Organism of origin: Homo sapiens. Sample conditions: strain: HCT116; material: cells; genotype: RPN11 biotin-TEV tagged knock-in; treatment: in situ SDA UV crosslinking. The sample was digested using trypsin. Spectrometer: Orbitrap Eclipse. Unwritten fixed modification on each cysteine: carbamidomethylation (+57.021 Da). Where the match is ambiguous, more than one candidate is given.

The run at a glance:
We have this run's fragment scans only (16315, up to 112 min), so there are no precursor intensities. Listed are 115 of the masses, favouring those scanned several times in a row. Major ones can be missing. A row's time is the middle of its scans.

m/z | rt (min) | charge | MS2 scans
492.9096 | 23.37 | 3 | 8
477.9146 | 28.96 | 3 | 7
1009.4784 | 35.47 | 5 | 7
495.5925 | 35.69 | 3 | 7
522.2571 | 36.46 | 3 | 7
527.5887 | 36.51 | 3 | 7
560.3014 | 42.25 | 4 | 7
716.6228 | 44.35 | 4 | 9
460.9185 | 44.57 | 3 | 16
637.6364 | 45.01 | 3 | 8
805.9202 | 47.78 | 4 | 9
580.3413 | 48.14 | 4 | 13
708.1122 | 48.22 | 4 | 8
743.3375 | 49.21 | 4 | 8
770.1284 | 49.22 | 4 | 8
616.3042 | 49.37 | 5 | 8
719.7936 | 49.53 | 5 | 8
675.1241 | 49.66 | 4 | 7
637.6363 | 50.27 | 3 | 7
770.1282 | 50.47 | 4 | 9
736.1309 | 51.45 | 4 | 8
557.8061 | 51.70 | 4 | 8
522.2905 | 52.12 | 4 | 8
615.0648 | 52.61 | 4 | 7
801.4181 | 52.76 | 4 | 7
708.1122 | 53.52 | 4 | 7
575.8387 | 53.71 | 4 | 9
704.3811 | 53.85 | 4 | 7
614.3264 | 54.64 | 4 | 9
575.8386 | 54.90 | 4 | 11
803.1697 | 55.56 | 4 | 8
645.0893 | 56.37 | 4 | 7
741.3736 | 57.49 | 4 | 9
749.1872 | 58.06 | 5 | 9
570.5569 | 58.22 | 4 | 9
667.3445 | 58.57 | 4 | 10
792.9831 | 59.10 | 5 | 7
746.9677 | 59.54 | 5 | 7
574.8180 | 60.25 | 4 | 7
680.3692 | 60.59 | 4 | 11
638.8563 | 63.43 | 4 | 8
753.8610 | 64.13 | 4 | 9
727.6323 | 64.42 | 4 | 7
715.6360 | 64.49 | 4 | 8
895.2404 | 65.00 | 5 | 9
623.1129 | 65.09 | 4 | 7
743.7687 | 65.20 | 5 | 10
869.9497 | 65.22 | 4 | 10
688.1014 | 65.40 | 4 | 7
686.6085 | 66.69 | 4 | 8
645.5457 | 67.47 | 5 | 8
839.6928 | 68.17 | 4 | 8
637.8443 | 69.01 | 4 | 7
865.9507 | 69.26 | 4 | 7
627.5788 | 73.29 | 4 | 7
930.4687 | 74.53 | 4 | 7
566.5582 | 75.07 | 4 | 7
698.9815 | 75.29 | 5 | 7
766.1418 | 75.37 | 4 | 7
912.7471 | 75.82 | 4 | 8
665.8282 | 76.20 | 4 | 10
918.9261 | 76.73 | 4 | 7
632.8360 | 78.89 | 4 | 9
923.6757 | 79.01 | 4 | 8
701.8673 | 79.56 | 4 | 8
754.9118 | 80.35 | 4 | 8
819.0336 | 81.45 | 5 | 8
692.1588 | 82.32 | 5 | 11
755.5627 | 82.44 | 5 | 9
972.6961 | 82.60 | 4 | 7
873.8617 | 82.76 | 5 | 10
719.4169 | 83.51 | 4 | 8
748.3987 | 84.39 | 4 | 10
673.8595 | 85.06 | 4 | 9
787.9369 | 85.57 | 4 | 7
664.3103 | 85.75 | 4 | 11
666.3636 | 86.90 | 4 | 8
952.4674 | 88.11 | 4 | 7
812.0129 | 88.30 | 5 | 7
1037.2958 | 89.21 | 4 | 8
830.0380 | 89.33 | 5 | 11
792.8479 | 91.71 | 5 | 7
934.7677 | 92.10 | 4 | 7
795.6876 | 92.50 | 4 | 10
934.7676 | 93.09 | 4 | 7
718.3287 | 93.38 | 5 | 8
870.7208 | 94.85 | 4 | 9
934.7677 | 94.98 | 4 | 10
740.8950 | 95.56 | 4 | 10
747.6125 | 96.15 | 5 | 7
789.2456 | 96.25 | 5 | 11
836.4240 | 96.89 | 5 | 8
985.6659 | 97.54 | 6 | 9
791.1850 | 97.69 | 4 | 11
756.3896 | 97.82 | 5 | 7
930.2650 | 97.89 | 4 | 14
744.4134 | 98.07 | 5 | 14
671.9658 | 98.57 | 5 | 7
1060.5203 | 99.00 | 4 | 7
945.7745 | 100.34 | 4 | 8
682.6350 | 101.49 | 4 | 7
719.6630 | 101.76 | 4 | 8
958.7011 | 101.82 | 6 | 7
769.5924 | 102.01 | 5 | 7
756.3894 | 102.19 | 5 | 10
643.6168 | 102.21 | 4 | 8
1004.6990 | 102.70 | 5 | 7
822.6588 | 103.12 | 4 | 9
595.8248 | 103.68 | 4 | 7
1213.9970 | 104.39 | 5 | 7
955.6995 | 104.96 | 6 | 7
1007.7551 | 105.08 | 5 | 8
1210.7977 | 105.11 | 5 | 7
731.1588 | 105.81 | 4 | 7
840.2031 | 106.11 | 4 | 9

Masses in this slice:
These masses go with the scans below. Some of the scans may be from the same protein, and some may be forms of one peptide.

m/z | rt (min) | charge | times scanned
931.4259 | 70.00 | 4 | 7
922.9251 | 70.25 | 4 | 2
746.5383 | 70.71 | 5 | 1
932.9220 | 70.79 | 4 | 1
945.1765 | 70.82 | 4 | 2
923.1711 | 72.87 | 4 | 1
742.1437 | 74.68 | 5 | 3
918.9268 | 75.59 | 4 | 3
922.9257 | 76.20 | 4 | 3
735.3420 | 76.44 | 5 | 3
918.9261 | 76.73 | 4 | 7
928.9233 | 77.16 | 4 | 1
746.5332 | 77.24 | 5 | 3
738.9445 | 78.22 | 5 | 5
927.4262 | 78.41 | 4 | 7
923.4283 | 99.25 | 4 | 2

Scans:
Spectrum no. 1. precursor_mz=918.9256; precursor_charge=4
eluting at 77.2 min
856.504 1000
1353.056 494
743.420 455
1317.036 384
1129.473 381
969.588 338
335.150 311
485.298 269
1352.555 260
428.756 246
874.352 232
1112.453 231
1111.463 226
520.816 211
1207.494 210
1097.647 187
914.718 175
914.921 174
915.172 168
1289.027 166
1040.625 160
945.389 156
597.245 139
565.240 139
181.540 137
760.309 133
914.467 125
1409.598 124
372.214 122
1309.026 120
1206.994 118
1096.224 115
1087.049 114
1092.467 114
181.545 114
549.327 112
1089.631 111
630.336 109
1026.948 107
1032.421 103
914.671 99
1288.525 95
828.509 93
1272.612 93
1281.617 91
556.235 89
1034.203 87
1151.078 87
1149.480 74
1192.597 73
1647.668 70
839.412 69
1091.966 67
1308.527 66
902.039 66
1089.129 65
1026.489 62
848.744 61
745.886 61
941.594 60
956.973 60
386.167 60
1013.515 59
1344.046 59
Fragment annotation: y2+ +CR at 335.150; y4+ +FD at 597.245; y5+ +Y at 760.309; y6+ +N at 874.352; y7+ +A at 945.389; y8+ +S at 1032.421; y9+ +P at 1129.473; y9++ at 565.240; y13+ at 1647.668; y18++ at 1091.966; y19++ +D at 1149.480; y20++ +D at 1206.994; y21++ +Y at 1288.525; y22++ +G at 1317.036; y23++ +A at 1352.555; y23+++ at 902.039; b6+ at 630.336; b7+ +L at 743.420; b7++ at 372.214; b8+ +L at 856.504; b8++ at 428.756; b9+ +I at 969.588; b9++ at 485.298; b10+ +A at 1040.625; b10++ at 520.816; b11+ +G at 1097.647; b11++ at 549.327; b14++ +YDD at 745.886; b18++ at 956.973; b19++ +I at 1013.515; b20++ +F at 1087.049; b21++ +Q at 1151.078; b22++ +T(-h2o) at 1192.597; b23++ +C at 1272.612; b23+++ at 848.744; y9-H2O+ at 1111.463; y9-NH3+ at 1112.453; y9-H2O++ at 556.235; y22-NH3++ at 1308.527; y23-NH3++ at 1344.046; a8+ at 828.509; a9+ at 941.594; precursor-NH3++++ at 914.671; precursor-NH3++++ 13C at 914.921; precursor-NH3++++ 13C2 at 915.172; y18++ 13C at 1092.467; y20++ 13C at 1207.494; y21++ 13C at 1289.027; y22-NH3++ 13C at 1309.026; y23++ 13C at 1353.056
Match: RPYGVGLLIAGYDDMGPHIFQT(-h2o)CPSANYFDCR
Estimated confidence: fairly confident, 90%
Other possibilities: none close

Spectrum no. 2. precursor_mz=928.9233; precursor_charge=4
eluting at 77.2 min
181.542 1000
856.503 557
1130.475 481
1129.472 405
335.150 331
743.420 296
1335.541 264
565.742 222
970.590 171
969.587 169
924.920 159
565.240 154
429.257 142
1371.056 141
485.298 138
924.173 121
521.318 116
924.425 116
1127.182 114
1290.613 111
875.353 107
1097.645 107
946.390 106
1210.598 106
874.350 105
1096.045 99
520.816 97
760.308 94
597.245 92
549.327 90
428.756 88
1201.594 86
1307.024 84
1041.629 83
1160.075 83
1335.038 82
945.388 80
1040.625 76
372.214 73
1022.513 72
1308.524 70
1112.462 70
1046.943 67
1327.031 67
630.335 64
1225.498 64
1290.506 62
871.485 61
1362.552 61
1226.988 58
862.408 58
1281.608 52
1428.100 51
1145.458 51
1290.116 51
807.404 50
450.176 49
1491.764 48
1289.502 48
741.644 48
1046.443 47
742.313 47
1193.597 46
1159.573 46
Fragment annotation: none made
Match: no reliable match

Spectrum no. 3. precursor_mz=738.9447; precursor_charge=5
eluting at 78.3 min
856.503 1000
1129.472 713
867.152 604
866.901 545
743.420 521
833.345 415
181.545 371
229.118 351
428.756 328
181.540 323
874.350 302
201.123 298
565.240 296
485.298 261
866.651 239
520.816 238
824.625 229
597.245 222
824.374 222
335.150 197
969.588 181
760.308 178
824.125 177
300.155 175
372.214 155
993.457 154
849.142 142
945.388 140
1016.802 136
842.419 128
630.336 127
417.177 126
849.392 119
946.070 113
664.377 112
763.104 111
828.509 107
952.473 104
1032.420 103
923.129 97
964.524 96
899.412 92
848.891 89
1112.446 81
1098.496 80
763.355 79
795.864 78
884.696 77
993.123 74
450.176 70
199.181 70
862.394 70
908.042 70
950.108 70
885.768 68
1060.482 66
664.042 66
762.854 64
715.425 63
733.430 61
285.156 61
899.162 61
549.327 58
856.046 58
Compared with scan 1, the neutral mass is about 18.01 Da heavier. Shared peaks include scan 1's y2+, y4+, y5+, y6+, y7+, y8+, y9+ and y9++. Moved by the same mass, divided by the ion's charge: that scan's y23+++ to 908.042.
Fragment annotation: y2+ +CR at 335.150; y3+ +D at 450.176; y4+ +F at 597.245; y5+ +Y at 760.308; y6+ +N at 874.350; y7+ +A at 945.388; y8+ +S at 1032.420; y9+ +P at 1129.472; y9++ at 565.240; y13++ at 833.345; y23+++ at 908.042; b6+ at 630.336; b7+ +L at 743.420; b7++ at 372.214; b8+ +L at 856.503; b8++ at 428.756; b9+ +I at 969.588; b9++ at 485.298; b10++ +A at 520.816; b11++ +G at 549.327; y9-NH3+ at 1112.446; a7+ at 715.425; a8+ at 828.509
Match: RPYGVGLLIAGYDDMGPHIFQTCPSANYFDCR
Estimated confidence: fairly confident, 90%
Other possibilities: none close

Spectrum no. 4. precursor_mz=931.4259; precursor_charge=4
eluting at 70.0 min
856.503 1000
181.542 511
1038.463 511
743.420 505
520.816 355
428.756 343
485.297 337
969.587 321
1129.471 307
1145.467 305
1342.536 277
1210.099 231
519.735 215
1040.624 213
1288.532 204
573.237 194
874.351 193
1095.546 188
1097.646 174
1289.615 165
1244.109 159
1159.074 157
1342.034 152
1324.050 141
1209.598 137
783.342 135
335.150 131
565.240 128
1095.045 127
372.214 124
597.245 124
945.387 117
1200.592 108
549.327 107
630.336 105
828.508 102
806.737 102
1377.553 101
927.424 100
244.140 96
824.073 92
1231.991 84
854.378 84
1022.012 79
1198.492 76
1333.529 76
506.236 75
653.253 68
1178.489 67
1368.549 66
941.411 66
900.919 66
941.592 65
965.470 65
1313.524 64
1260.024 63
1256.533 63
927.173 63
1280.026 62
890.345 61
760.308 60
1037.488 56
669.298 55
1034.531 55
Compared with scan 3, the neutral mass is about 31.99 Da heavier. Shared peaks include that scan's b9++, b10++, b11++, y2+, y4+, y5+, y6+ and y7+.
Fragment annotation: y2+ +CR at 335.150; y4+ +FD at 597.245; y5+ +Y at 760.308; y6+ +N at 874.351; y7+ +A at 945.387; y9+ +P(ox)S at 1145.467; y9++ at 573.237; y10++ +C at 653.253; y20++ at 1231.991; y21++ +Y at 1313.524; y22++ +G at 1342.034; y23++ +A at 1377.553; b6+ at 630.336; b7+ +L at 743.420; b7++ at 372.214; b8+ +L at 856.503; b8++ at 428.756; b9+ +I at 969.587; b9++ at 485.297; b10+ +A at 1040.624; b10++ at 520.816; b11+ +G at 1097.646; b11++ at 549.327; b20++ at 1095.045; b21++ +Q at 1159.074; b22++ +T at 1209.598; b22+++ at 806.737; b23++ +C at 1289.615; y22-NH3++ at 1333.529; y23-H2O++ at 1368.549; b22-H2O++ at 1200.592; a8+ at 828.508; a9+ at 941.592; precursor-NH3++++ at 927.173; precursor-NH3++++ 13C at 927.424; b20++ 13C at 1095.546; b22++ 13C at 1210.099; y22++ 13C at 1342.536
Match: RPYGVGLLIAGYDDM(ox)GPHIFQTCP(ox)SANYFDCR
Estimated confidence: leaning, 70%
Other possibilities: other, doubtful, 30%

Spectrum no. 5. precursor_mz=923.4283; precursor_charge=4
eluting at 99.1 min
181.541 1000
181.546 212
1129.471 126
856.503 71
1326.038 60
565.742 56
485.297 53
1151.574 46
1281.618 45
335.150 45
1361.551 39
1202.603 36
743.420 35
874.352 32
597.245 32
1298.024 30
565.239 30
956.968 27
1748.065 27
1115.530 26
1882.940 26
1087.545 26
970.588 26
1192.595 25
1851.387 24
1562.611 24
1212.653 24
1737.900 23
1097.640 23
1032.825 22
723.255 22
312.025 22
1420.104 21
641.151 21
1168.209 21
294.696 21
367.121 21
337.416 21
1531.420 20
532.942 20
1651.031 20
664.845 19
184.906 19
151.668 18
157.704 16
The same neutral mass as scan 3, in a different charge state, but 21 min later. Shared peaks include scan 3's b7+, b8+, b9++, y2+, y4+, y6+, y9+ and y9++.
Fragment annotation: y2+ +CR at 335.150; y4+ +FD at 597.245; y6+ +NY at 874.352; y9+ +PSA at 1129.471; y9++ at 565.239; y22++ at 1326.038; y23++ +A at 1361.551; b7+ at 743.420; b8+ +L at 856.503; b9++ +I at 485.297; b11+ +AG at 1097.640; b18++ at 956.968; b23++ at 1281.618; b22-H2O++ at 1192.595
Match: RPYGVGLLIAGYDDMGPHIFQTCPSANYFDCR
Estimated confidence: fairly confident, 90%
Other possibilities: none close

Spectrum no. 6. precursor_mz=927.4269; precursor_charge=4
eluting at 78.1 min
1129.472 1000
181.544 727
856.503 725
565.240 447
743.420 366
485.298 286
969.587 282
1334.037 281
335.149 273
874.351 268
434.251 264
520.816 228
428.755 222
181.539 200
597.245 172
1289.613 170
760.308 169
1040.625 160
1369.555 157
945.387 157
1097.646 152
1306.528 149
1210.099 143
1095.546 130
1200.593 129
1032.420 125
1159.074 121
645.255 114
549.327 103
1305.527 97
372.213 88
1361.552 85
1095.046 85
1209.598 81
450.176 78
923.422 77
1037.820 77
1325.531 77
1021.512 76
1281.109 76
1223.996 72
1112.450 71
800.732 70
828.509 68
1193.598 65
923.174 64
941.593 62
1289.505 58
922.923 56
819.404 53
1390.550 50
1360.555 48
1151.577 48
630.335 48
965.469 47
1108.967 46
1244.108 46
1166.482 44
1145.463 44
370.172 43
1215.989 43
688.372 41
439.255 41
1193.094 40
Against scan 3, the neutral mass is about 15.99 Da heavier. The peaks in common include scan 3's y3+, y4+, y5+, y6+, y7+, y8+, y9+ and y9++.
Fragment annotation: y2+ +CR at 335.149; y3+ +D at 450.176; y4+ +F at 597.245; y5+ +Y at 760.308; y6+ +N at 874.351; y7+ +A at 945.387; y8+ +S at 1032.420; y9+ +P at 1129.472; y9++ at 565.240; y10+ +C at 1289.505; y10++ at 645.255; y11+ +T at 1390.550; y18++ at 1108.967; y19++ +D at 1166.482; y20++ +D at 1223.996; y21++ +Y at 1305.527; y22++ +G at 1334.037; y23++ +A at 1369.555; b6+ at 630.335; b7+ +L at 743.420; b7++ at 372.213; b8+ +L at 856.503; b8++ at 428.755; b9+ +I at 969.587; b9++ at 485.298; b10+ +A at 1040.625; b10++ at 520.816; b11+ +G at 1097.646; b11++ at 549.327; b13++ +YD at 688.372; b15++ +DM(ox) at 819.404; b19++ at 1021.512; b20++ +F at 1095.046; b21++ +Q at 1159.074; b22++ +T at 1209.598; b23++ +C at 1289.613; y9-NH3+ at 1112.450; y22-NH3++ at 1325.531; y23-H2O++ at 1360.555; b22-H2O++ at 1200.593; b23-NH3++ at 1281.109; a8+ at 828.509; a9+ at 941.593; precursor-H2O++++ at 922.923; precursor-NH3++++ at 923.174; internal PSAN at 370.172; precursor-NH3++++ 13C at 923.422; b20++ 13C at 1095.546; b22++ 13C at 1210.099
Match: RPYGVGLLIAGYDDM(ox)GPHIFQTCPSANYFDCR
Estimated confidence: confident, 99%
Other possibilities: none close

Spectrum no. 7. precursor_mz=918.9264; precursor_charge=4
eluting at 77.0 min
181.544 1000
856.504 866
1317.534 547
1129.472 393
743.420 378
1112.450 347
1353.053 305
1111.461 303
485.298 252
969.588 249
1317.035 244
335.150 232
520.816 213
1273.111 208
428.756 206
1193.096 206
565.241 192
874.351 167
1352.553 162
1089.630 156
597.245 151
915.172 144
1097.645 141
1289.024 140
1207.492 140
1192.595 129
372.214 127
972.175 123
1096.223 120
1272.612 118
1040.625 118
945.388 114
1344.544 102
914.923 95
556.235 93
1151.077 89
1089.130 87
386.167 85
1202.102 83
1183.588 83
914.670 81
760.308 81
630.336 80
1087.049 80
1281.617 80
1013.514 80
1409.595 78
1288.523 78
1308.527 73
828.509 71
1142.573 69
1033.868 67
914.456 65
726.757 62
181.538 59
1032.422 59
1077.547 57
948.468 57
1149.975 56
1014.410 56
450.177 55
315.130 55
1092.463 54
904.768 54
The same precursor as scan 1 and at about the same time. Recurring here: that scan's y6+, y7+, y8+, y9+, y9++, y21++, y22++ and y23++.
Fragment annotation: y2+ +CR at 335.150; y3+ +D at 450.177; y4+ +F at 597.245; y5+ +Y at 760.308; y6+ +N at 874.351; y7+ +A at 945.388; y8+ +S at 1032.422; y9+ +P at 1129.472; y9++ at 565.241; y21++ at 1288.523; y22++ +G at 1317.035; y23++ +A at 1352.553; b6+ at 630.336; b7+ +L at 743.420; b7++ at 372.214; b8+ +L at 856.504; b8++ at 428.756; b9+ +I at 969.588; b9++ at 485.298; b10+ +A at 1040.625; b10++ at 520.816; b11+ +G at 1097.645; b19++ at 1013.514; b20++ +F at 1087.049; b21++ +Q at 1151.077; b22++ +T(-h2o) at 1192.595; b23++ +C at 1272.612; y8-H2O+ at 1014.410; y9-H2O+ at 1111.461; y9-NH3+ at 1112.450; y9-H2O++ at 556.235; y22-NH3++ at 1308.527; b18-NH3++ at 948.468; b21-NH3++ at 1142.573; b22-H2O++ at 1183.588; a8+ at 828.509; precursor-NH3++++ at 914.670; precursor-NH3++++ 13C at 914.923; precursor-NH3++++ 13C2 at 915.172; b22++ 13C at 1193.096; b23++ 13C at 1273.111; y21++ 13C at 1289.024; y22++ 13C at 1317.534; y23++ 13C at 1353.053
Match: RPYGVGLLIAGYDDMGPHIFQT(-h2o)CPSANYFDCR
Estimated confidence: fairly confident, 90%
Other possibilities: none close

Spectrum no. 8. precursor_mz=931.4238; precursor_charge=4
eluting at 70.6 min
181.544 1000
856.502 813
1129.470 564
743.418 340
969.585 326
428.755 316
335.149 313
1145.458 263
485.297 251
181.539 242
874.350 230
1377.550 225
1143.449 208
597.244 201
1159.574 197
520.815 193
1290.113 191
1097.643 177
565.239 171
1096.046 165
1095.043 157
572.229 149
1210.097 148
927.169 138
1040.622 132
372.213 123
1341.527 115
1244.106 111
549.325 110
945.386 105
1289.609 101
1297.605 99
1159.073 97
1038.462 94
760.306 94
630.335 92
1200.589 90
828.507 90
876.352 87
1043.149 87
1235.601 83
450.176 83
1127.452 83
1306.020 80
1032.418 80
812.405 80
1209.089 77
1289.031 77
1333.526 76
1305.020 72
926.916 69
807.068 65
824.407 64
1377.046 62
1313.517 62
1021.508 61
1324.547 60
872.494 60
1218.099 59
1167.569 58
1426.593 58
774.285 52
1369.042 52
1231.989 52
Fragment annotation: y2+ +CR at 335.149; y3+ +D at 450.176; y4+ +F at 597.244; y5+ +Y at 760.306; y6+ +N at 874.350; y7+ +A at 945.386; y8+ +S at 1032.418; y9+ +P at 1129.470; y9++ at 565.239; y20++ at 1231.989; y21++ +Y at 1313.517; y23++ +AG at 1377.550; b6+ at 630.335; b7+ +L at 743.418; b7++ at 372.213; b8+ +L at 856.502; b8++ at 428.755; b9+ +I at 969.585; b9++ at 485.297; b10+ +A at 1040.622; b10++ at 520.815; b11+ +G at 1097.643; b11++ at 549.325; b23++ at 1297.605; y21-NH3++ at 1305.020; y22-NH3++ at 1333.526; y23-NH3++ at 1369.042; b22-NH3++ at 1209.089; a8+ at 828.507; precursor-H2O++++ at 926.916; precursor-NH3++++ at 927.169
Match: RPYGVGLLIAGYDDM(diox)GPHIFQTCPSANYFDCR
Estimated confidence: doubtful, 35%
Other possibilities: other, leaning, 65%

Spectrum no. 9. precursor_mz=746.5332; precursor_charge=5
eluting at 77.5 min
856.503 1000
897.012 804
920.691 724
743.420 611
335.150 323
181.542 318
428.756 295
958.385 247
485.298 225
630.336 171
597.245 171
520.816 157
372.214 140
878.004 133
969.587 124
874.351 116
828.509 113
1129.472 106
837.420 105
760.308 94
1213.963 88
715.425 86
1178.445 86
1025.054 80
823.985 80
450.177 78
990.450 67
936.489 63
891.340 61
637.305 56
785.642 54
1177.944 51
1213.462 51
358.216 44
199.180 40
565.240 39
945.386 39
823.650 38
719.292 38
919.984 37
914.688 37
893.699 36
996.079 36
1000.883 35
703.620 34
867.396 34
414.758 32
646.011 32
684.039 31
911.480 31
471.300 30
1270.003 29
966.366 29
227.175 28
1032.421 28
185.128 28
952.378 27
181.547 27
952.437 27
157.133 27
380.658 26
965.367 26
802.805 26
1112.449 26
Fragment annotation: y2+ +CR at 335.150; y3+ +D at 450.177; y4+ +F at 597.245; y5+ +Y at 760.308; y5++ at 380.658; y6+ +N at 874.351; y7+ +A at 945.386; y8+ +S at 1032.421; y9+ +P at 1129.472; y9++ at 565.240; y20+++ at 823.650; y21+++ +Y at 878.004; y22+++ +G at 897.012; y23+++ +A at 920.691; y24+++ +I at 958.385; y25+++ +L at 996.079; b6+ at 630.336; b7+ +L at 743.420; b7++ at 372.214; b8+ +L at 856.503; b8++ at 428.756; b9+ +I at 969.587; b9++ at 485.298; b10++ +A at 520.816; b23+++ at 867.396; b26+++ +PSA at 952.437; b27+++ +N at 990.450; y9-NH3+ at 1112.449; a7+ at 715.425; a8+ at 828.509; internal IA-CO at 157.133; internal IA at 185.128; internal LL-CO at 199.180; internal LL at 227.175; y20+++ 13C at 823.985
Match: RPYGVGLLIAGYDDMGPHIFQTCPSANYFDCR plus a calcium ion in place of two protons (+37.947 Da), site not determined
Estimated confidence: tentative, 40%
Other possibilities: other, tentative, 60%

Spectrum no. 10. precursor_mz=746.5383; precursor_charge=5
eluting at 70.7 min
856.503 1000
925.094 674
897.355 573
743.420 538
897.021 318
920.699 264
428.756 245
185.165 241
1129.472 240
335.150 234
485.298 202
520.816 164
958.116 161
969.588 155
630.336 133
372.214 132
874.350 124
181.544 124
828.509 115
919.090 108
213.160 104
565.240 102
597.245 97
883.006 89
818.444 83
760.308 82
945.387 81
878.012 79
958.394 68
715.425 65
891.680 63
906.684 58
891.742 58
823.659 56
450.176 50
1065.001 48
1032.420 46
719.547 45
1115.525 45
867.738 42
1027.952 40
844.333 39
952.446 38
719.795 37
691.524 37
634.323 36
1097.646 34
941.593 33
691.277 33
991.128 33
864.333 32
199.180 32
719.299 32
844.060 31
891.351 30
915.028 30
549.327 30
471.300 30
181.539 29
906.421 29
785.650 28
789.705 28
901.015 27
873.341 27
Fragment annotation: y2+ +CR at 335.150; y3+ +D at 450.176; y4+ +F at 597.245; y5+ +Y at 760.308; y6+ +N at 874.350; y7+ +A at 945.387; y8+ +S at 1032.420; y9+ +P at 1129.472; y9++ at 565.240; y20+++ at 823.659; y21+++ +Y at 878.012; y22+++ +G at 897.021; y23+++ +A at 920.699; y24+++ +I at 958.394; b6+ at 630.336; b7+ +L at 743.420; b7++ at 372.214; b8+ +L at 856.503; b8++ at 428.756; b9+ +I at 969.588; b9++ at 485.298; b10++ +A at 520.816; b11+ +G at 1097.646; b11++ at 549.327; b26+++ at 952.446; a7+ at 715.425; a8+ at 828.509; a9+ at 941.593; y22+++ 13C at 897.355
Match: RPYGVGLLIAGYDDM(ox)GPHIFQTCPSANYFDCR with a sodium ion in place of a proton (+21.982 Da) (unlocalised)
Estimated confidence: doubtful, 35%
Other possibilities: other, leaning, 65%

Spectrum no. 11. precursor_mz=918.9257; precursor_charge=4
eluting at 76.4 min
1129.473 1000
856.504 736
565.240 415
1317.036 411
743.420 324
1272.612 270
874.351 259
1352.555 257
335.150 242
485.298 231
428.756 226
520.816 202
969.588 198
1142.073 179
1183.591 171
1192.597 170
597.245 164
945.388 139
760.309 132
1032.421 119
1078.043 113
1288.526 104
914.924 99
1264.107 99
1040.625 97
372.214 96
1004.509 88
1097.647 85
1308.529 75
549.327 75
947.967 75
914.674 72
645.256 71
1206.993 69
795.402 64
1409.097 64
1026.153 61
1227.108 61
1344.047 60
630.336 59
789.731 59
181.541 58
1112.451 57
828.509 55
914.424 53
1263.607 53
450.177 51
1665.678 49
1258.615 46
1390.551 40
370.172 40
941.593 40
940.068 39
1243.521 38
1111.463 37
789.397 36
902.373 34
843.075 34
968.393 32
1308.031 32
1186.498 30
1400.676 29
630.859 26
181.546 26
Fragment annotation: y2+ +CR at 335.150; y3+ +D at 450.177; y4+ +F at 597.245; y5+ +Y at 760.309; y6+ +N at 874.351; y7+ +A at 945.388; y8+ +S at 1032.421; y9+ +P at 1129.473; y9++ at 565.240; y10++ +C at 645.256; y11+ +T at 1390.551; y13+ +FQ at 1665.678; y20++ at 1206.993; y21++ +Y at 1288.526; y22++ +G at 1317.036; y23++ +A at 1352.555; y24++ +I at 1409.097; b6+ at 630.336; b7+ +L at 743.420; b7++ at 372.214; b8+ +L at 856.504; b8++ at 428.756; b9+ +I at 969.588; b9++ at 485.298; b10+ +A at 1040.625; b10++ at 520.816; b11+ +G at 1097.647; b11++ at 549.327; b12++ +Y at 630.859; b18++ at 947.967; b19++ +I at 1004.509; b20++ +F at 1078.043; b21++ +Q at 1142.073; b22++ +T at 1192.597; b22+++ at 795.402; b23++ +C at 1272.612; b28+++ at 1026.153; y9-H2O+ at 1111.463; y9-NH3+ at 1112.451; y22-H2O++ at 1308.031; y22-NH3++ at 1308.529; y23-NH3++ at 1344.047; b22-H2O++ at 1183.591; b23-H2O++ at 1263.607; b23-NH3++ at 1264.107; a8+ at 828.509; a9+ at 941.593; precursor-H2O++++ at 914.424; precursor-NH3++++ at 914.674; internal PSAN at 370.172; precursor-NH3++++ 13C at 914.924
Match: RPYGVGLLIAGYD(-h2o)DMGPHIFQTCPSANYFDCR
Estimated confidence: tentative, 45%
Other possibilities: RPYGVGLLIAGYDD(-h2o)MGPHIFQTCPSANYFDCR, tentative, 45%; other, doubtful, 10%
Positional isomers that this scan does not fully resolve.

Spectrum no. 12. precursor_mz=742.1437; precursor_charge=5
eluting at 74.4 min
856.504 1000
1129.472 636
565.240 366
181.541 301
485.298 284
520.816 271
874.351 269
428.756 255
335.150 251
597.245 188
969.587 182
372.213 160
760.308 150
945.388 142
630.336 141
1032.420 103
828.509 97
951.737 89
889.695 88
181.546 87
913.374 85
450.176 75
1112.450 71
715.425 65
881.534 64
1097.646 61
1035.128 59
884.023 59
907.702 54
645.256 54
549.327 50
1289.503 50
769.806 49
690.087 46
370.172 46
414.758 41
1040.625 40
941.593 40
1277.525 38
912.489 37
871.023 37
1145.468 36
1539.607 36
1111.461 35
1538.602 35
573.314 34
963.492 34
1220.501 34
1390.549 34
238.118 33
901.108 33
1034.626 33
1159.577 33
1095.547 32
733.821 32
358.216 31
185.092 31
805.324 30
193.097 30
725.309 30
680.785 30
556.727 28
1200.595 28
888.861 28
The same neutral mass as scan 6, in a different charge state, but 4 min earlier. Recurring here: scan 6's y6+, y7+, y8+, y9+, y9++, y10+, y10++ and y11+.
Fragment annotation: y2+ +CR at 335.150; y3+ +D at 450.176; y4+ +F at 597.245; y5+ +Y at 760.308; y6+ +N at 874.351; y7+ +A at 945.388; y8+ +S at 1032.420; y9+ +P at 1129.472; y9++ at 565.240; y10+ +C at 1289.503; y10++ at 645.256; y11+ +T at 1390.549; y22+++ at 889.695; y23+++ +A at 913.374; b5+ at 573.314; b6+ +G at 630.336; b7++ +L at 372.213; b8+ +L at 856.504; b8++ at 428.756; b9+ +I at 969.587; b9++ at 485.298; b10+ +A at 1040.625; b10++ at 520.816; b11+ +G at 1097.646; b11++ at 549.327; y9-H2O+ at 1111.461; y9-NH3+ at 1112.450; y9-NH3++ at 556.727; b22-H2O++ at 1200.595; a8+ at 828.509; a9+ at 941.593; internal PS at 185.092; internal PSAN at 370.172
Match: RPYGVGLLIAGYDDM(ox)GPHIFQTCPSANYFDCR
Estimated confidence: confident, 98%
Other possibilities: none close

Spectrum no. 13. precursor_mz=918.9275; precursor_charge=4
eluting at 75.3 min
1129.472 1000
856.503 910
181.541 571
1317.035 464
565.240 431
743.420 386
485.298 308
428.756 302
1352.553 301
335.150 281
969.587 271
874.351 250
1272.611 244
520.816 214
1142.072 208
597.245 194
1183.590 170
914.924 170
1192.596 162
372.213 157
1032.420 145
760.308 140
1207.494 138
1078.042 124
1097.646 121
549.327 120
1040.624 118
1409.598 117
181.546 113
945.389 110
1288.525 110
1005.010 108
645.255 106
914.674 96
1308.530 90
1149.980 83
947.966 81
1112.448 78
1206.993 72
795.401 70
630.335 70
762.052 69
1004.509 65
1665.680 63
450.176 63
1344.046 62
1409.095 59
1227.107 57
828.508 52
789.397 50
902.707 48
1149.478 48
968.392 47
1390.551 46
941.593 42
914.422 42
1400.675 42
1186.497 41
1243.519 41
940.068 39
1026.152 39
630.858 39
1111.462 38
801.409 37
Same precursor as scan 7, but 2 min earlier. A modification may sit on another residue here, which would move the fragments between the two sites. Recurring here: scan 7's y6+, y7+, y8+, y9+, y9++, y21++, y22++ and y23++.
Fragment annotation: y2+ +CR at 335.150; y3+ +D at 450.176; y4+ +F at 597.245; y5+ +Y at 760.308; y6+ +N at 874.351; y7+ +A at 945.389; y8+ +S at 1032.420; y9+ +P at 1129.472; y9++ at 565.240; y10++ +C at 645.255; y11+ +T at 1390.551; y13+ +FQ at 1665.680; y19++ at 1149.478; y20++ +D at 1206.993; y21++ +Y at 1288.525; y22++ +G at 1317.035; y23++ +A at 1352.553; y24++ +I at 1409.095; b6+ at 630.335; b7+ +L at 743.420; b7++ at 372.213; b8+ +L at 856.503; b8++ at 428.756; b9+ +I at 969.587; b9++ at 485.298; b10+ +A at 1040.624; b10++ at 520.816; b11+ +G at 1097.646; b11++ at 549.327; b12++ +Y at 630.858; b18++ at 947.966; b19++ +I at 1004.509; b20++ +F at 1078.042; b21++ +Q at 1142.072; b22++ +T at 1192.596; b22+++ at 795.401; b23++ +C at 1272.611; b28+++ at 1026.152; y9-H2O+ at 1111.462; y9-NH3+ at 1112.448; y22-NH3++ at 1308.530; y23-NH3++ at 1344.046; b22-H2O++ at 1183.590; a8+ at 828.508; a9+ at 941.593; precursor-H2O++++ at 914.422; precursor-NH3++++ at 914.674; precursor-NH3++++ 13C at 914.924; b19++ 13C at 1005.010; y19++ 13C at 1149.980; y20++ 13C at 1207.494; y24++ 13C at 1409.598
Match: RPYGVGLLIAGYDD(-h2o)MGPHIFQTCPSANYFDCR
Estimated confidence: leaning, 75%
Other possibilities: RPYGVGLLIAGYD(-h2o)DMGPHIFQTCPSANYFDCR, doubtful, 10%; other, doubtful, 15%
Positional isomers that this scan does not fully resolve.

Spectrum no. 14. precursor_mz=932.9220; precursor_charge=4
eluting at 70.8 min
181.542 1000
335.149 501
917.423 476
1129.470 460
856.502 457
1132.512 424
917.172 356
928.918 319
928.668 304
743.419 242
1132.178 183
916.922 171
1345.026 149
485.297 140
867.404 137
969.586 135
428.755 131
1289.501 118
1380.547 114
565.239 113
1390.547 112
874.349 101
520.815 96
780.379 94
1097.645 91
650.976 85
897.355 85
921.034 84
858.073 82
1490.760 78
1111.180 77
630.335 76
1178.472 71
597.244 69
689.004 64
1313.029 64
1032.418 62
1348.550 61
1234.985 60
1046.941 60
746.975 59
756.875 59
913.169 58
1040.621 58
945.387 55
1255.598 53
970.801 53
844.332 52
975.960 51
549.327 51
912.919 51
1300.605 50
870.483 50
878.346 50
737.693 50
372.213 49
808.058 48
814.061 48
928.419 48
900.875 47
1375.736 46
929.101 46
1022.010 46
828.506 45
Compared with scan 12, the neutral mass is about 21.98 Da heavier. Shared peaks include scan 12's y4+, y6+, y7+, y8+, y9+, y9++, y10+ and y11+.
Fragment annotation: y2+ +CR at 335.149; y4+ +FD at 597.244; y6+ +NY at 874.349; y7+ +A at 945.387; y8+ +S at 1032.418; y9+ +P at 1129.470; y9++ at 565.239; y10+ +C at 1289.501; y11+ +T at 1390.547; y20++ at 1234.985; y22++ +GY at 1345.026; y23++ +A at 1380.547; b6+ at 630.335; b7+ +L at 743.419; b7++ at 372.213; b8+ +L at 856.502; b8++ at 428.755; b9+ +I at 969.586; b9++ at 485.297; b10+ +A at 1040.621; b10++ at 520.815; b11+ +G at 1097.645; b11++ at 549.327; b13+ +YD at 1375.736; b14++ +D(na) at 756.875; b18++ at 975.960; b18+++ at 650.976; b20+++ +IF at 737.693; b21+++ +Q at 780.379; b22+++ +T at 814.061; b23++ +C at 1300.605; b23+++ at 867.404; b30+++ at 1132.178; y22-CH4SO++ at 1313.029; y23-CH4SO++ at 1348.550; a8+ at 828.506; precursor-CH4SO++++ at 916.922; precursor-H2O++++ at 928.419; precursor-NH3++++ at 928.668; precursor-CH4SO++++ 13C at 917.172; precursor-CH4SO++++ 13C2 at 917.423; precursor-NH3++++ 13C at 928.918; b30+++ 13C at 1132.512
Match: RPYGVGLLIAGYDDM(ox)GPHIFQTCPSANYFDCR with a sodium ion in place of a proton (+21.982 Da) (unlocalised)
Estimated confidence: fairly confident, 85%
Other possibilities: other, doubtful, 15%

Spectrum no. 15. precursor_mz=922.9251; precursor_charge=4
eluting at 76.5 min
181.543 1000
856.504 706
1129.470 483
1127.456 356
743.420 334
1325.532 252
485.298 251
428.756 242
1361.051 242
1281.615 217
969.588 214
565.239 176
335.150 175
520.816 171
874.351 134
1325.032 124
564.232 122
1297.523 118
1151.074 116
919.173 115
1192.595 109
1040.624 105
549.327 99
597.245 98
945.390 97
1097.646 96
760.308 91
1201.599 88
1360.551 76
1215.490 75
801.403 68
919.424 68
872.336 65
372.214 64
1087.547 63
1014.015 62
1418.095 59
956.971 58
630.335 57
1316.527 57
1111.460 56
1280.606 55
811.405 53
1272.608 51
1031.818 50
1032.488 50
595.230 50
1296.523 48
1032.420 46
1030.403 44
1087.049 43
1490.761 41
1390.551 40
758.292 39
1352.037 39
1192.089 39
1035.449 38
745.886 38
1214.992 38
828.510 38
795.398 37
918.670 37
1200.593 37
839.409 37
Fragment annotation: y2+ +CR at 335.150; y4+ +FD at 597.245; y5+ +Y at 760.308; y6+ +N at 874.351; y7+ +A at 945.390; y8+ +S at 1032.420; y9+ +P at 1129.470; y9++ at 565.239; y20++ at 1214.992; y21++ +Y at 1296.523; y22++ +G at 1325.032; y23++ +A at 1360.551; b6+ at 630.335; b7+ +L at 743.420; b7++ at 372.214; b8+ +L at 856.504; b8++ at 428.756; b9+ +I at 969.588; b9++ at 485.298; b10+ +A at 1040.624; b10++ at 520.816; b11+ +G at 1097.646; b11++ at 549.327; b14+ +YDD at 1490.761; b14++ at 745.886; b22++ at 1200.593; b23++ +C at 1280.606; y9-H2O+ at 1111.460; y22-NH3++ at 1316.527; y23-NH3++ at 1352.037; b22-NH3++ at 1192.089; a8+ at 828.510; precursor-NH3++++ at 918.670; y20++ 13C at 1215.490; y22++ 13C at 1325.532
Match: RPYGVGLLIAGYDDM(ox)GPHIFQT(-h2o)CPSANYFDCR
Estimated confidence: doubtful, 25%
Other possibilities: RPYGVGLLIAGYD(-h2o)DM(ox)GPHIFQTCPSANYFDCR, doubtful, 20%; RPYGVGLLIAGYDD(-h2o)M(ox)GPHIFQTCPSANYFDCR, doubtful, 20%; other, doubtful, 35%
Positional isomers that this scan does not fully resolve.

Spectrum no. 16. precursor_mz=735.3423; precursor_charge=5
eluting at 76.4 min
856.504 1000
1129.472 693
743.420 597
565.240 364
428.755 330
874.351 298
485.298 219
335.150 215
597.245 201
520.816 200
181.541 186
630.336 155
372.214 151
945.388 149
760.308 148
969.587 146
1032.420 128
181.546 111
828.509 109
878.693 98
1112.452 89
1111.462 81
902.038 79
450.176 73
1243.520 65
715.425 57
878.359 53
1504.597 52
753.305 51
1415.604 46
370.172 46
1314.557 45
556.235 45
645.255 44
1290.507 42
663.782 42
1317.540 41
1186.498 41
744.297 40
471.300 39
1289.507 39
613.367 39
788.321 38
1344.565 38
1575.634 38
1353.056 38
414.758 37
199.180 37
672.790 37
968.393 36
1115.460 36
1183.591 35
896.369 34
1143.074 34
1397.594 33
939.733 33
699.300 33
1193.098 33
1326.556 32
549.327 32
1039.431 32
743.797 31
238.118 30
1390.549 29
Fragment annotation: y2+ +CR at 335.150; y3+ +D at 450.176; y4+ +F at 597.245; y5+ +Y at 760.308; y6+ +N at 874.351; y7+ +A at 945.388; y8+ +S at 1032.420; y9+ +P at 1129.472; y9++ at 565.240; y10+ +C at 1289.507; y10++ at 645.255; y11+ +T at 1390.549; y22+++ at 878.359; y23+++ +A at 902.038; y24+++ +I at 939.733; b6+ at 630.336; b7+ +L at 743.420; b7++ at 372.214; b8+ +L at 856.504; b8++ at 428.755; b9+ +I at 969.587; b9++ at 485.298; b10++ +A at 520.816; b11++ +G at 549.327; y9-H2O+ at 1111.462; y9-NH3+ at 1112.452; y9-H2O++ at 556.235; b22-H2O++ at 1183.591; a7+ at 715.425; a8+ at 828.509; internal PSAN at 370.172; y22+++ 13C at 878.693; y10+ 13C at 1290.507
Match: RPYGVGLLIAGYD(-h2o)DMGPHIFQTCPSANYFDCR
Estimated confidence: tentative, 40%
Other possibilities: RPYGVGLLIAGYDD(-h2o)MGPHIFQTCPSANYFDCR, tentative, 40%; RPYGVGLLIAGYDDMGPHIFQT(-h2o)CPSANYFDCR, doubtful, 5%; other, doubtful, 15%
Positional isomers that this scan does not fully resolve.

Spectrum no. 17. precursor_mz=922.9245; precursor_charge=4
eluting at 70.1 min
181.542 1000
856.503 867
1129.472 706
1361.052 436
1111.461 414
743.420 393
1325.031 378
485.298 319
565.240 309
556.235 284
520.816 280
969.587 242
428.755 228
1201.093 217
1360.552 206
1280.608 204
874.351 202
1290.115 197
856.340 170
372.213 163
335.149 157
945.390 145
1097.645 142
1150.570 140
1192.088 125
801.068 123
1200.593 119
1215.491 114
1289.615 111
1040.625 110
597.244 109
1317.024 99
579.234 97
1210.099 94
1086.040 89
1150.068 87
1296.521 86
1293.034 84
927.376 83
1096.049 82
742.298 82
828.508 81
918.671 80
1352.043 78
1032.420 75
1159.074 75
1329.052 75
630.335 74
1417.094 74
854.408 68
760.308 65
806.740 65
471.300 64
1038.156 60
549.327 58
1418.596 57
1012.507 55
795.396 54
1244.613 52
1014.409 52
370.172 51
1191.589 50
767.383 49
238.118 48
Fragment annotation: y2+ +CR at 335.149; y4+ +FD at 597.244; y5+ +Y at 760.308; y6+ +N at 874.351; y7+ +A at 945.390; y8+ +S at 1032.420; y9+ +P at 1129.472; y9++ at 565.240; y21++ at 1296.521; y22++ +G at 1325.031; y23++ +A at 1360.552; y24++ +I at 1417.094; b6+ at 630.335; b7+ +L at 743.420; b7++ at 372.213; b8+ +L at 856.503; b8++ at 428.755; b9+ +I at 969.587; b9++ at 485.298; b10+ +A at 1040.625; b10++ at 520.816; b11+ +G at 1097.645; b11++ at 549.327; b19++ at 1012.507; b20++ +F at 1086.040; b21++ +Q at 1150.068; b22++ +T at 1200.593; b23++ +C at 1280.608; y4-H2O+ at 579.234; y5-H2O+ at 742.298; y6-H2O+ at 856.340; y7-H2O+ at 927.376; y8-H2O+ at 1014.409; y9-H2O+ at 1111.461; y9-H2O++ at 556.235; y22-CH4SO++ at 1293.034; y23-NH3++ at 1352.043; b22-H2O++ at 1191.589; b22-NH3++ at 1192.088; a8+ at 828.508; precursor-NH3++++ at 918.671; internal PSAN at 370.172; b21++ 13C at 1150.570; b22++ 13C at 1201.093; y23++ 13C at 1361.052
Match: RPYGVGLLIAGYD(-h2o)DM(ox)GPHIFQTCPSANYFDCR
Estimated confidence: doubtful, 20%
Other possibilities: RPYGVGLLIAGYDD(-h2o)M(ox)GPHIFQTCPSANYFDCR, doubtful, 20%; other, tentative, 60%
Positional isomers that this scan does not fully resolve.

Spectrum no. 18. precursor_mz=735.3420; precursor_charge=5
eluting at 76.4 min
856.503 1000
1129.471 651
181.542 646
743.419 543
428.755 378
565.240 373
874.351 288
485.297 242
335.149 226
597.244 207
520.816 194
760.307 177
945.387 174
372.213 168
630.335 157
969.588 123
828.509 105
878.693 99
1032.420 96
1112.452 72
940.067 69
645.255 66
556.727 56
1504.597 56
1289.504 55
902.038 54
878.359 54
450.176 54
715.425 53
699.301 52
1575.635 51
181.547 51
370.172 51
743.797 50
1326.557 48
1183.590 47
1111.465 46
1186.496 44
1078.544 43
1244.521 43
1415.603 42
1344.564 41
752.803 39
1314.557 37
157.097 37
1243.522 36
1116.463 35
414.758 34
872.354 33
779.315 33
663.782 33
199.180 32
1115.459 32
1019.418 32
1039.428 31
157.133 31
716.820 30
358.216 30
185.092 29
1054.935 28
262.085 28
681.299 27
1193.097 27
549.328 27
Fragment annotation: y2+ +CR at 335.149; y3+ +D at 450.176; y4+ +F at 597.244; y5+ +Y at 760.307; y6+ +N at 874.351; y7+ +A at 945.387; y8+ +S at 1032.420; y9+ +P at 1129.471; y9++ at 565.240; y10+ +C at 1289.504; y10++ at 645.255; y22+++ at 878.359; y23+++ +A at 902.038; b6+ at 630.335; b7+ +L at 743.419; b7++ at 372.213; b8+ +L at 856.503; b8++ at 428.755; b9+ +I at 969.588; b9++ at 485.297; b10++ +A at 520.816; b11++ +G at 549.328; y9-H2O+ at 1111.465; y9-NH3+ at 1112.452; y9-NH3++ at 556.727; b20-NH3++ at 1078.544; b22-H2O++ at 1183.590; a7+ at 715.425; a8+ at 828.509; internal GV at 157.097; internal PS at 185.092; internal PSAN at 370.172; y22+++ 13C at 878.693
Match: RPYGVGLLIAGYDDMGPHIFQT(-h2o)CPSANYFDCR
Estimated confidence: doubtful, 20%
Other possibilities: RPYGVGLLIAGYD(-h2o)DMGPHIFQTCPSANYFDCR, doubtful, 10%; RPYGVGLLIAGYDD(-h2o)MGPHIFQTCPSANYFDCR, doubtful, 10%; other, tentative, 60%
Positional isomers that this scan does not fully resolve.

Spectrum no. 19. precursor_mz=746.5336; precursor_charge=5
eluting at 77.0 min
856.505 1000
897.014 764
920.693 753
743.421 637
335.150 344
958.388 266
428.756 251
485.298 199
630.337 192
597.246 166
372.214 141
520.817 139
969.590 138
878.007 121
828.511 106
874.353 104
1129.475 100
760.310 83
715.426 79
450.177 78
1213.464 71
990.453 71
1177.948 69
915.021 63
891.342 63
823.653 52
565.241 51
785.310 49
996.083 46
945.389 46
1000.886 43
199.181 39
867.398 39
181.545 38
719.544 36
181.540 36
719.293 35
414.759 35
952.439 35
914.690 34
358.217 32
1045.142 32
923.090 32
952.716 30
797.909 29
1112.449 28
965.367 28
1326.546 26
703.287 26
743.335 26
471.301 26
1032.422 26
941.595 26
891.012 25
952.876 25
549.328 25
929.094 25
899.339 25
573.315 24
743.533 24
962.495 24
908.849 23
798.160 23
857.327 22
Fragment annotation: none made
Match: unknown

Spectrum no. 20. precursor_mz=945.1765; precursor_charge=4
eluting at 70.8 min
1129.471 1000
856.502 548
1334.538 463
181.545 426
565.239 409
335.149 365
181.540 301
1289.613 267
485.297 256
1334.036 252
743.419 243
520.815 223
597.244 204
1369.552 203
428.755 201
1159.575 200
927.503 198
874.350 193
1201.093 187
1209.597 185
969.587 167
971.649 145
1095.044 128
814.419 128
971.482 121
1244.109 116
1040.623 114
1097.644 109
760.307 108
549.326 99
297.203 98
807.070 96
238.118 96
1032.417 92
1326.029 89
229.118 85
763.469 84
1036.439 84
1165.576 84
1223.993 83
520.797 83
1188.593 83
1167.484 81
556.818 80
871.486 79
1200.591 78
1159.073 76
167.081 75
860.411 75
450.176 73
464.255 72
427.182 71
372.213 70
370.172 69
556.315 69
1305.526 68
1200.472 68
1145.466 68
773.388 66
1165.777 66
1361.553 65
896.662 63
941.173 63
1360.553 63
Against scan 12, the neutral mass is about 70.99 Da heavier. The peaks in common include scan 12's b8+, b8++, b9+, b9++, b10+, b10++, b11+ and b11++.
Fragment annotation: y23++ at 1369.552; b7+ at 743.419; b7++ at 372.213; b8+ +L at 856.502; b8++ at 428.755; b9+ +I at 969.587; b9++ at 485.297; b10+ +A at 1040.623; b10++ at 520.815; b11+ +G at 1097.644; b11++ at 549.326; b20++ at 1095.044; b21++ +Q at 1159.073; b22++ +T at 1209.597; b23++ +C at 1289.613; b22-H2O++ at 1200.591; b22-NH3++ at 1201.093; internal PSAN at 370.172; b21++ 13C at 1159.575
Match: RPYGVGLLIAGYDDM(ox)GPHIFQTCPSANYFDCRA
Estimated confidence: fairly confident, 85%
Other possibilities: other, doubtful, 15%

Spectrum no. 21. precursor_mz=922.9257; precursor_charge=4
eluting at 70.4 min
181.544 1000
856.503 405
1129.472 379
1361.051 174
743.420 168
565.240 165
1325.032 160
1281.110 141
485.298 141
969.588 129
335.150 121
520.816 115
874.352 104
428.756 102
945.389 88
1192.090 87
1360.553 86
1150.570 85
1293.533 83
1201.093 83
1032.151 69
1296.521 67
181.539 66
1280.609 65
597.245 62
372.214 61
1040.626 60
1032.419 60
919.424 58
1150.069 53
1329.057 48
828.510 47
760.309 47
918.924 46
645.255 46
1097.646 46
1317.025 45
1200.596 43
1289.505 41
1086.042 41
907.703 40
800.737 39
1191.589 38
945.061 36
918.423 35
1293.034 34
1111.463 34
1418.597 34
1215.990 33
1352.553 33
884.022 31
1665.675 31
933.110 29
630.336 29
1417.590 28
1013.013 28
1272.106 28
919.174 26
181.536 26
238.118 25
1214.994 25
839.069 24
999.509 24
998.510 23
Fragment annotation: y2+ +CR at 335.150; y4+ +FD at 597.245; y5+ +Y at 760.309; y6+ +N at 874.352; y7+ +A at 945.389; y8+ +S at 1032.419; y9+ +P at 1129.472; y9++ at 565.240; y10+ +C at 1289.505; y10++ at 645.255; y13+ +FQT at 1665.675; y20++ at 1214.994; y21++ +Y at 1296.521; y22++ +G at 1325.032; y23++ +A at 1360.553; y24+++ +I at 945.061; b6+ at 630.336; b7+ +L at 743.420; b7++ at 372.214; b8+ +L at 856.503; b8++ at 428.756; b9+ +I at 969.588; b9++ at 485.298; b10+ +A at 1040.626; b10++ at 520.816; b11+ +G at 1097.646; b20++ at 1086.042; b21++ +Q at 1150.069; b22++ +T at 1200.596; b22+++ at 800.737; b23++ +C at 1280.609; y9-H2O+ at 1111.463; y22-CH4SO++ at 1293.034; b22-H2O++ at 1191.589; b22-NH3++ at 1192.090; b23-NH3++ at 1272.106; a8+ at 828.510; precursor-H2O++++ at 918.423; b21++ 13C at 1150.570; b22++ 13C at 1201.093; b23++ 13C at 1281.110; y22-CH4SO++ 13C at 1293.533; y23++ 13C at 1361.051
Match: RPYGVGLLIAGYD(-h2o)DM(ox)GPHIFQTCPSANYFDCR
Estimated confidence: tentative, 40%
Other possibilities: RPYGVGLLIAGYDD(-h2o)M(ox)GPHIFQTCPSANYFDCR, tentative, 40%; other, doubtful, 20%
Positional isomers that this scan does not fully resolve.

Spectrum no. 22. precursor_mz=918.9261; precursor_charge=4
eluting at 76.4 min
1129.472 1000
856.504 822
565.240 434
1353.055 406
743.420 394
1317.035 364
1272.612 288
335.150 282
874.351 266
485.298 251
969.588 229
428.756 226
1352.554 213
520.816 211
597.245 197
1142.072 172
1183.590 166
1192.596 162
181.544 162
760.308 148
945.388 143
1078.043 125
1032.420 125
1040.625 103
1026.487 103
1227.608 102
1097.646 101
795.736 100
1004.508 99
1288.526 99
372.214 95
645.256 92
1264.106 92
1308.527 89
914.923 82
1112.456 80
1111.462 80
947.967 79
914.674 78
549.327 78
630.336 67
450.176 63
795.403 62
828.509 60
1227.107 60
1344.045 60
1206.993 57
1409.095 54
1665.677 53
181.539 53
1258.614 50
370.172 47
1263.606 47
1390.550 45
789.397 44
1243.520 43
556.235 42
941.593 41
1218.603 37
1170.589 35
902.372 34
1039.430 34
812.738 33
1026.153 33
Fragment annotation: y2+ +CR at 335.150; y3+ +D at 450.176; y4+ +F at 597.245; y5+ +Y at 760.308; y6+ +N at 874.351; y7+ +A at 945.388; y8+ +S at 1032.420; y9+ +P at 1129.472; y9++ at 565.240; y10++ +C at 645.256; y11+ +T at 1390.550; y13+ +FQ at 1665.677; y20++ at 1206.993; y21++ +Y at 1288.526; y22++ +G at 1317.035; y23++ +A at 1352.554; y24++ +I at 1409.095; b6+ at 630.336; b7+ +L at 743.420; b7++ at 372.214; b8+ +L at 856.504; b8++ at 428.756; b9+ +I at 969.588; b9++ at 485.298; b10+ +A at 1040.625; b10++ at 520.816; b11+ +G at 1097.646; b11++ at 549.327; b18++ at 947.967; b19++ +I at 1004.508; b20++ +F at 1078.043; b21++ +Q at 1142.072; b22++ +T at 1192.596; b22+++ at 795.403; b23++ +C at 1272.612; b28+++ at 1026.153; y9-H2O+ at 1111.462; y9-NH3+ at 1112.456; y9-H2O++ at 556.235; y22-NH3++ at 1308.527; y23-NH3++ at 1344.045; b22-H2O++ at 1183.590; b23-H2O++ at 1263.606; b23-NH3++ at 1264.106; a8+ at 828.509; a9+ at 941.593; precursor-NH3++++ at 914.674; internal PSAN at 370.172; b22+++ 13C at 795.736; precursor-NH3++++ 13C at 914.923; b28+++ 13C at 1026.487; y23++ 13C at 1353.055
Match: RPYGVGLLIAGYD(-h2o)DMGPHIFQTCPSANYFDCR
Estimated confidence: tentative, 45%
Other possibilities: RPYGVGLLIAGYDD(-h2o)MGPHIFQTCPSANYFDCR, tentative, 45%; other, doubtful, 10%
Positional isomers that this scan does not fully resolve.

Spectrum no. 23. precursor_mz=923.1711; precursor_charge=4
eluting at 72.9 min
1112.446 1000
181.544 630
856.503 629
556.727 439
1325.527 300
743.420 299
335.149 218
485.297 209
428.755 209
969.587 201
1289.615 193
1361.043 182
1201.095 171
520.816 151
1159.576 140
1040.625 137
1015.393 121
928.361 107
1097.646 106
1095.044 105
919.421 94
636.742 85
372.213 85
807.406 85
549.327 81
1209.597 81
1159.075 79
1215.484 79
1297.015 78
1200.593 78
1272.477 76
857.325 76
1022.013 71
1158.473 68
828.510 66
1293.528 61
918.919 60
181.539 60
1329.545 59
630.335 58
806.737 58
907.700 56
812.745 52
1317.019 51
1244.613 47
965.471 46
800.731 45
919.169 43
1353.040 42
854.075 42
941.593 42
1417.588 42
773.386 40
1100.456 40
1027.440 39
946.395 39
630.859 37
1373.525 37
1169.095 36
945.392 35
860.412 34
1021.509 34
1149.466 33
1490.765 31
Relative to scan 6, the neutral mass is about 17.02 Da lighter. The peaks in common include scan 6's b11+, b11++, b19++, b20++, b21++, b22++, b23++ and y2+. Shifted by that mass, divided by the ion's charge: scan 6's y6+ to 857.325, y7+ to 928.361, y8+ to 1015.393, y9+ to 1112.446, y9++ to 556.727.
Fragment annotation: y2+ +CR at 335.149; y6+ at 857.325; y7+ +A at 928.361; y8+ +S at 1015.393; y9+ +P at 1112.446; y9++ at 556.727; y10+ +C at 1272.477; y10++ at 636.742; y11+ +T at 1373.525; y18++ at 1100.456; y20++ +DD at 1215.484; y21++ +Y at 1297.015; y22++ +G at 1325.527; y23++ +A at 1361.043; y23+++ at 907.700; y24++ +I at 1417.588; y24+++ at 945.392; b6+ at 630.335; b7+ +L at 743.420; b7++ at 372.213; b8+ +L at 856.503; b8++ at 428.755; b9+ +I at 969.587; b9++ at 485.297; b10+ +A at 1040.625; b10++ at 520.816; b11+ +G at 1097.646; b11++ at 549.327; b12++ +Y at 630.859; b14+ +DD at 1490.765; b19++ at 1021.509; b20++ +F at 1095.044; b21++ +Q at 1159.075; b22++ +T at 1209.597; b22+++ at 806.737; b23++ +C at 1289.615; y19-NH3++ at 1149.466; y22-CH4SO++ at 1293.528; y22-NH3++ at 1317.019; b22-H2O++ at 1200.593; b22-NH3++ at 1201.095; a8+ at 828.510; a9+ at 941.593; precursor-NH3++++ at 918.919; precursor-NH3++++ 13C at 919.169; precursor-NH3++++ 13C2 at 919.421; b19++ 13C at 1022.013; b21++ 13C at 1159.576
Match: RPYGVGLLIAGYDDM(ox)GPHIFQTCPSAN(-nh3)YFDCR
Estimated confidence: leaning, 65%
Other possibilities: other, doubtful, 35%

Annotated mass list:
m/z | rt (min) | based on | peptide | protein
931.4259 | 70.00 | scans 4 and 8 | RPYGVGLLIAGYDDM(ox)GPHIFQTCP(ox)SANYFDCR (uncertain) | PSMA1, if the peptide is right
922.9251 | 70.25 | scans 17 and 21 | RPYGVGLLIAGYD(-h2o)DM(ox)GPHIFQTCPSANYFDCR (site uncertain) | PSMA1
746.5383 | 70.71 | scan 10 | RPYGVGLLIAGYDDM(ox)GPHIFQTCPSANYFDCR + a sodium ion in place of a proton (+21.982 Da) (site open) (only a guess) | PSMA1, if the peptide is right
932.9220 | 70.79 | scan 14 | RPYGVGLLIAGYDDM(ox)GPHIFQTCPSANYFDCR with a sodium ion in place of a proton (+21.982 Da) (unlocalised) | PSMA1
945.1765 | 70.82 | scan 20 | RPYGVGLLIAGYDDM(ox)GPHIFQTCPSANYFDCRA | PSMA1
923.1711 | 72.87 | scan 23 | RPYGVGLLIAGYDDM(ox)GPHIFQTCPSAN(-nh3)YFDCR (uncertain) | PSMA1, if the peptide is right
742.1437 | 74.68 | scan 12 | RPYGVGLLIAGYDDM(ox)GPHIFQTCPSANYFDCR | PSMA1
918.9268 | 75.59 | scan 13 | RPYGVGLLIAGYDD(-h2o)MGPHIFQTCPSANYFDCR (site uncertain) | PSMA1
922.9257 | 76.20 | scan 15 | RPYGVGLLIAGYDDM(ox)GPHIFQT(-h2o)CPSANYFDCR (only a guess) | PSMA1, if the peptide is right
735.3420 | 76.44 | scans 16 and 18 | RPYGVGLLIAGYD(-h2o)DMGPHIFQTCPSANYFDCR (site uncertain) | PSMA1
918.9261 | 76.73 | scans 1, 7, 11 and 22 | RPYGVGLLIAGYDDMGPHIFQT(-h2o)CPSANYFDCR | PSMA1
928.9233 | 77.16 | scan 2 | unassigned | -
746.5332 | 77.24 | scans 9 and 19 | RPYGVGLLIAGYDDMGPHIFQTCPSANYFDCR, carrying a calcium ion in place of two protons (+37.947 Da) at an undetermined site (only a guess) | PSMA1, if the peptide is right
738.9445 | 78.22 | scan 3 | RPYGVGLLIAGYDDMGPHIFQTCPSANYFDCR | PSMA1
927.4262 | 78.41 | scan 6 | RPYGVGLLIAGYDDM(ox)GPHIFQTCPSANYFDCR | PSMA1
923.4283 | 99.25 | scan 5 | RPYGVGLLIAGYDDMGPHIFQTCPSANYFDCR | PSMA1

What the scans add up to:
- Scans 1, 3, 5, 6, 7, 11, 12, 13, 14, 16, 20, 21 and 22: 2 peptides of Proteasome subunit alpha type-1 (PSMA1, P25786). These scans cover residues 126-158 of its 263 residues. Scans 4, 8, 9, 10, 15, 17, 18 and 23 may belong here too.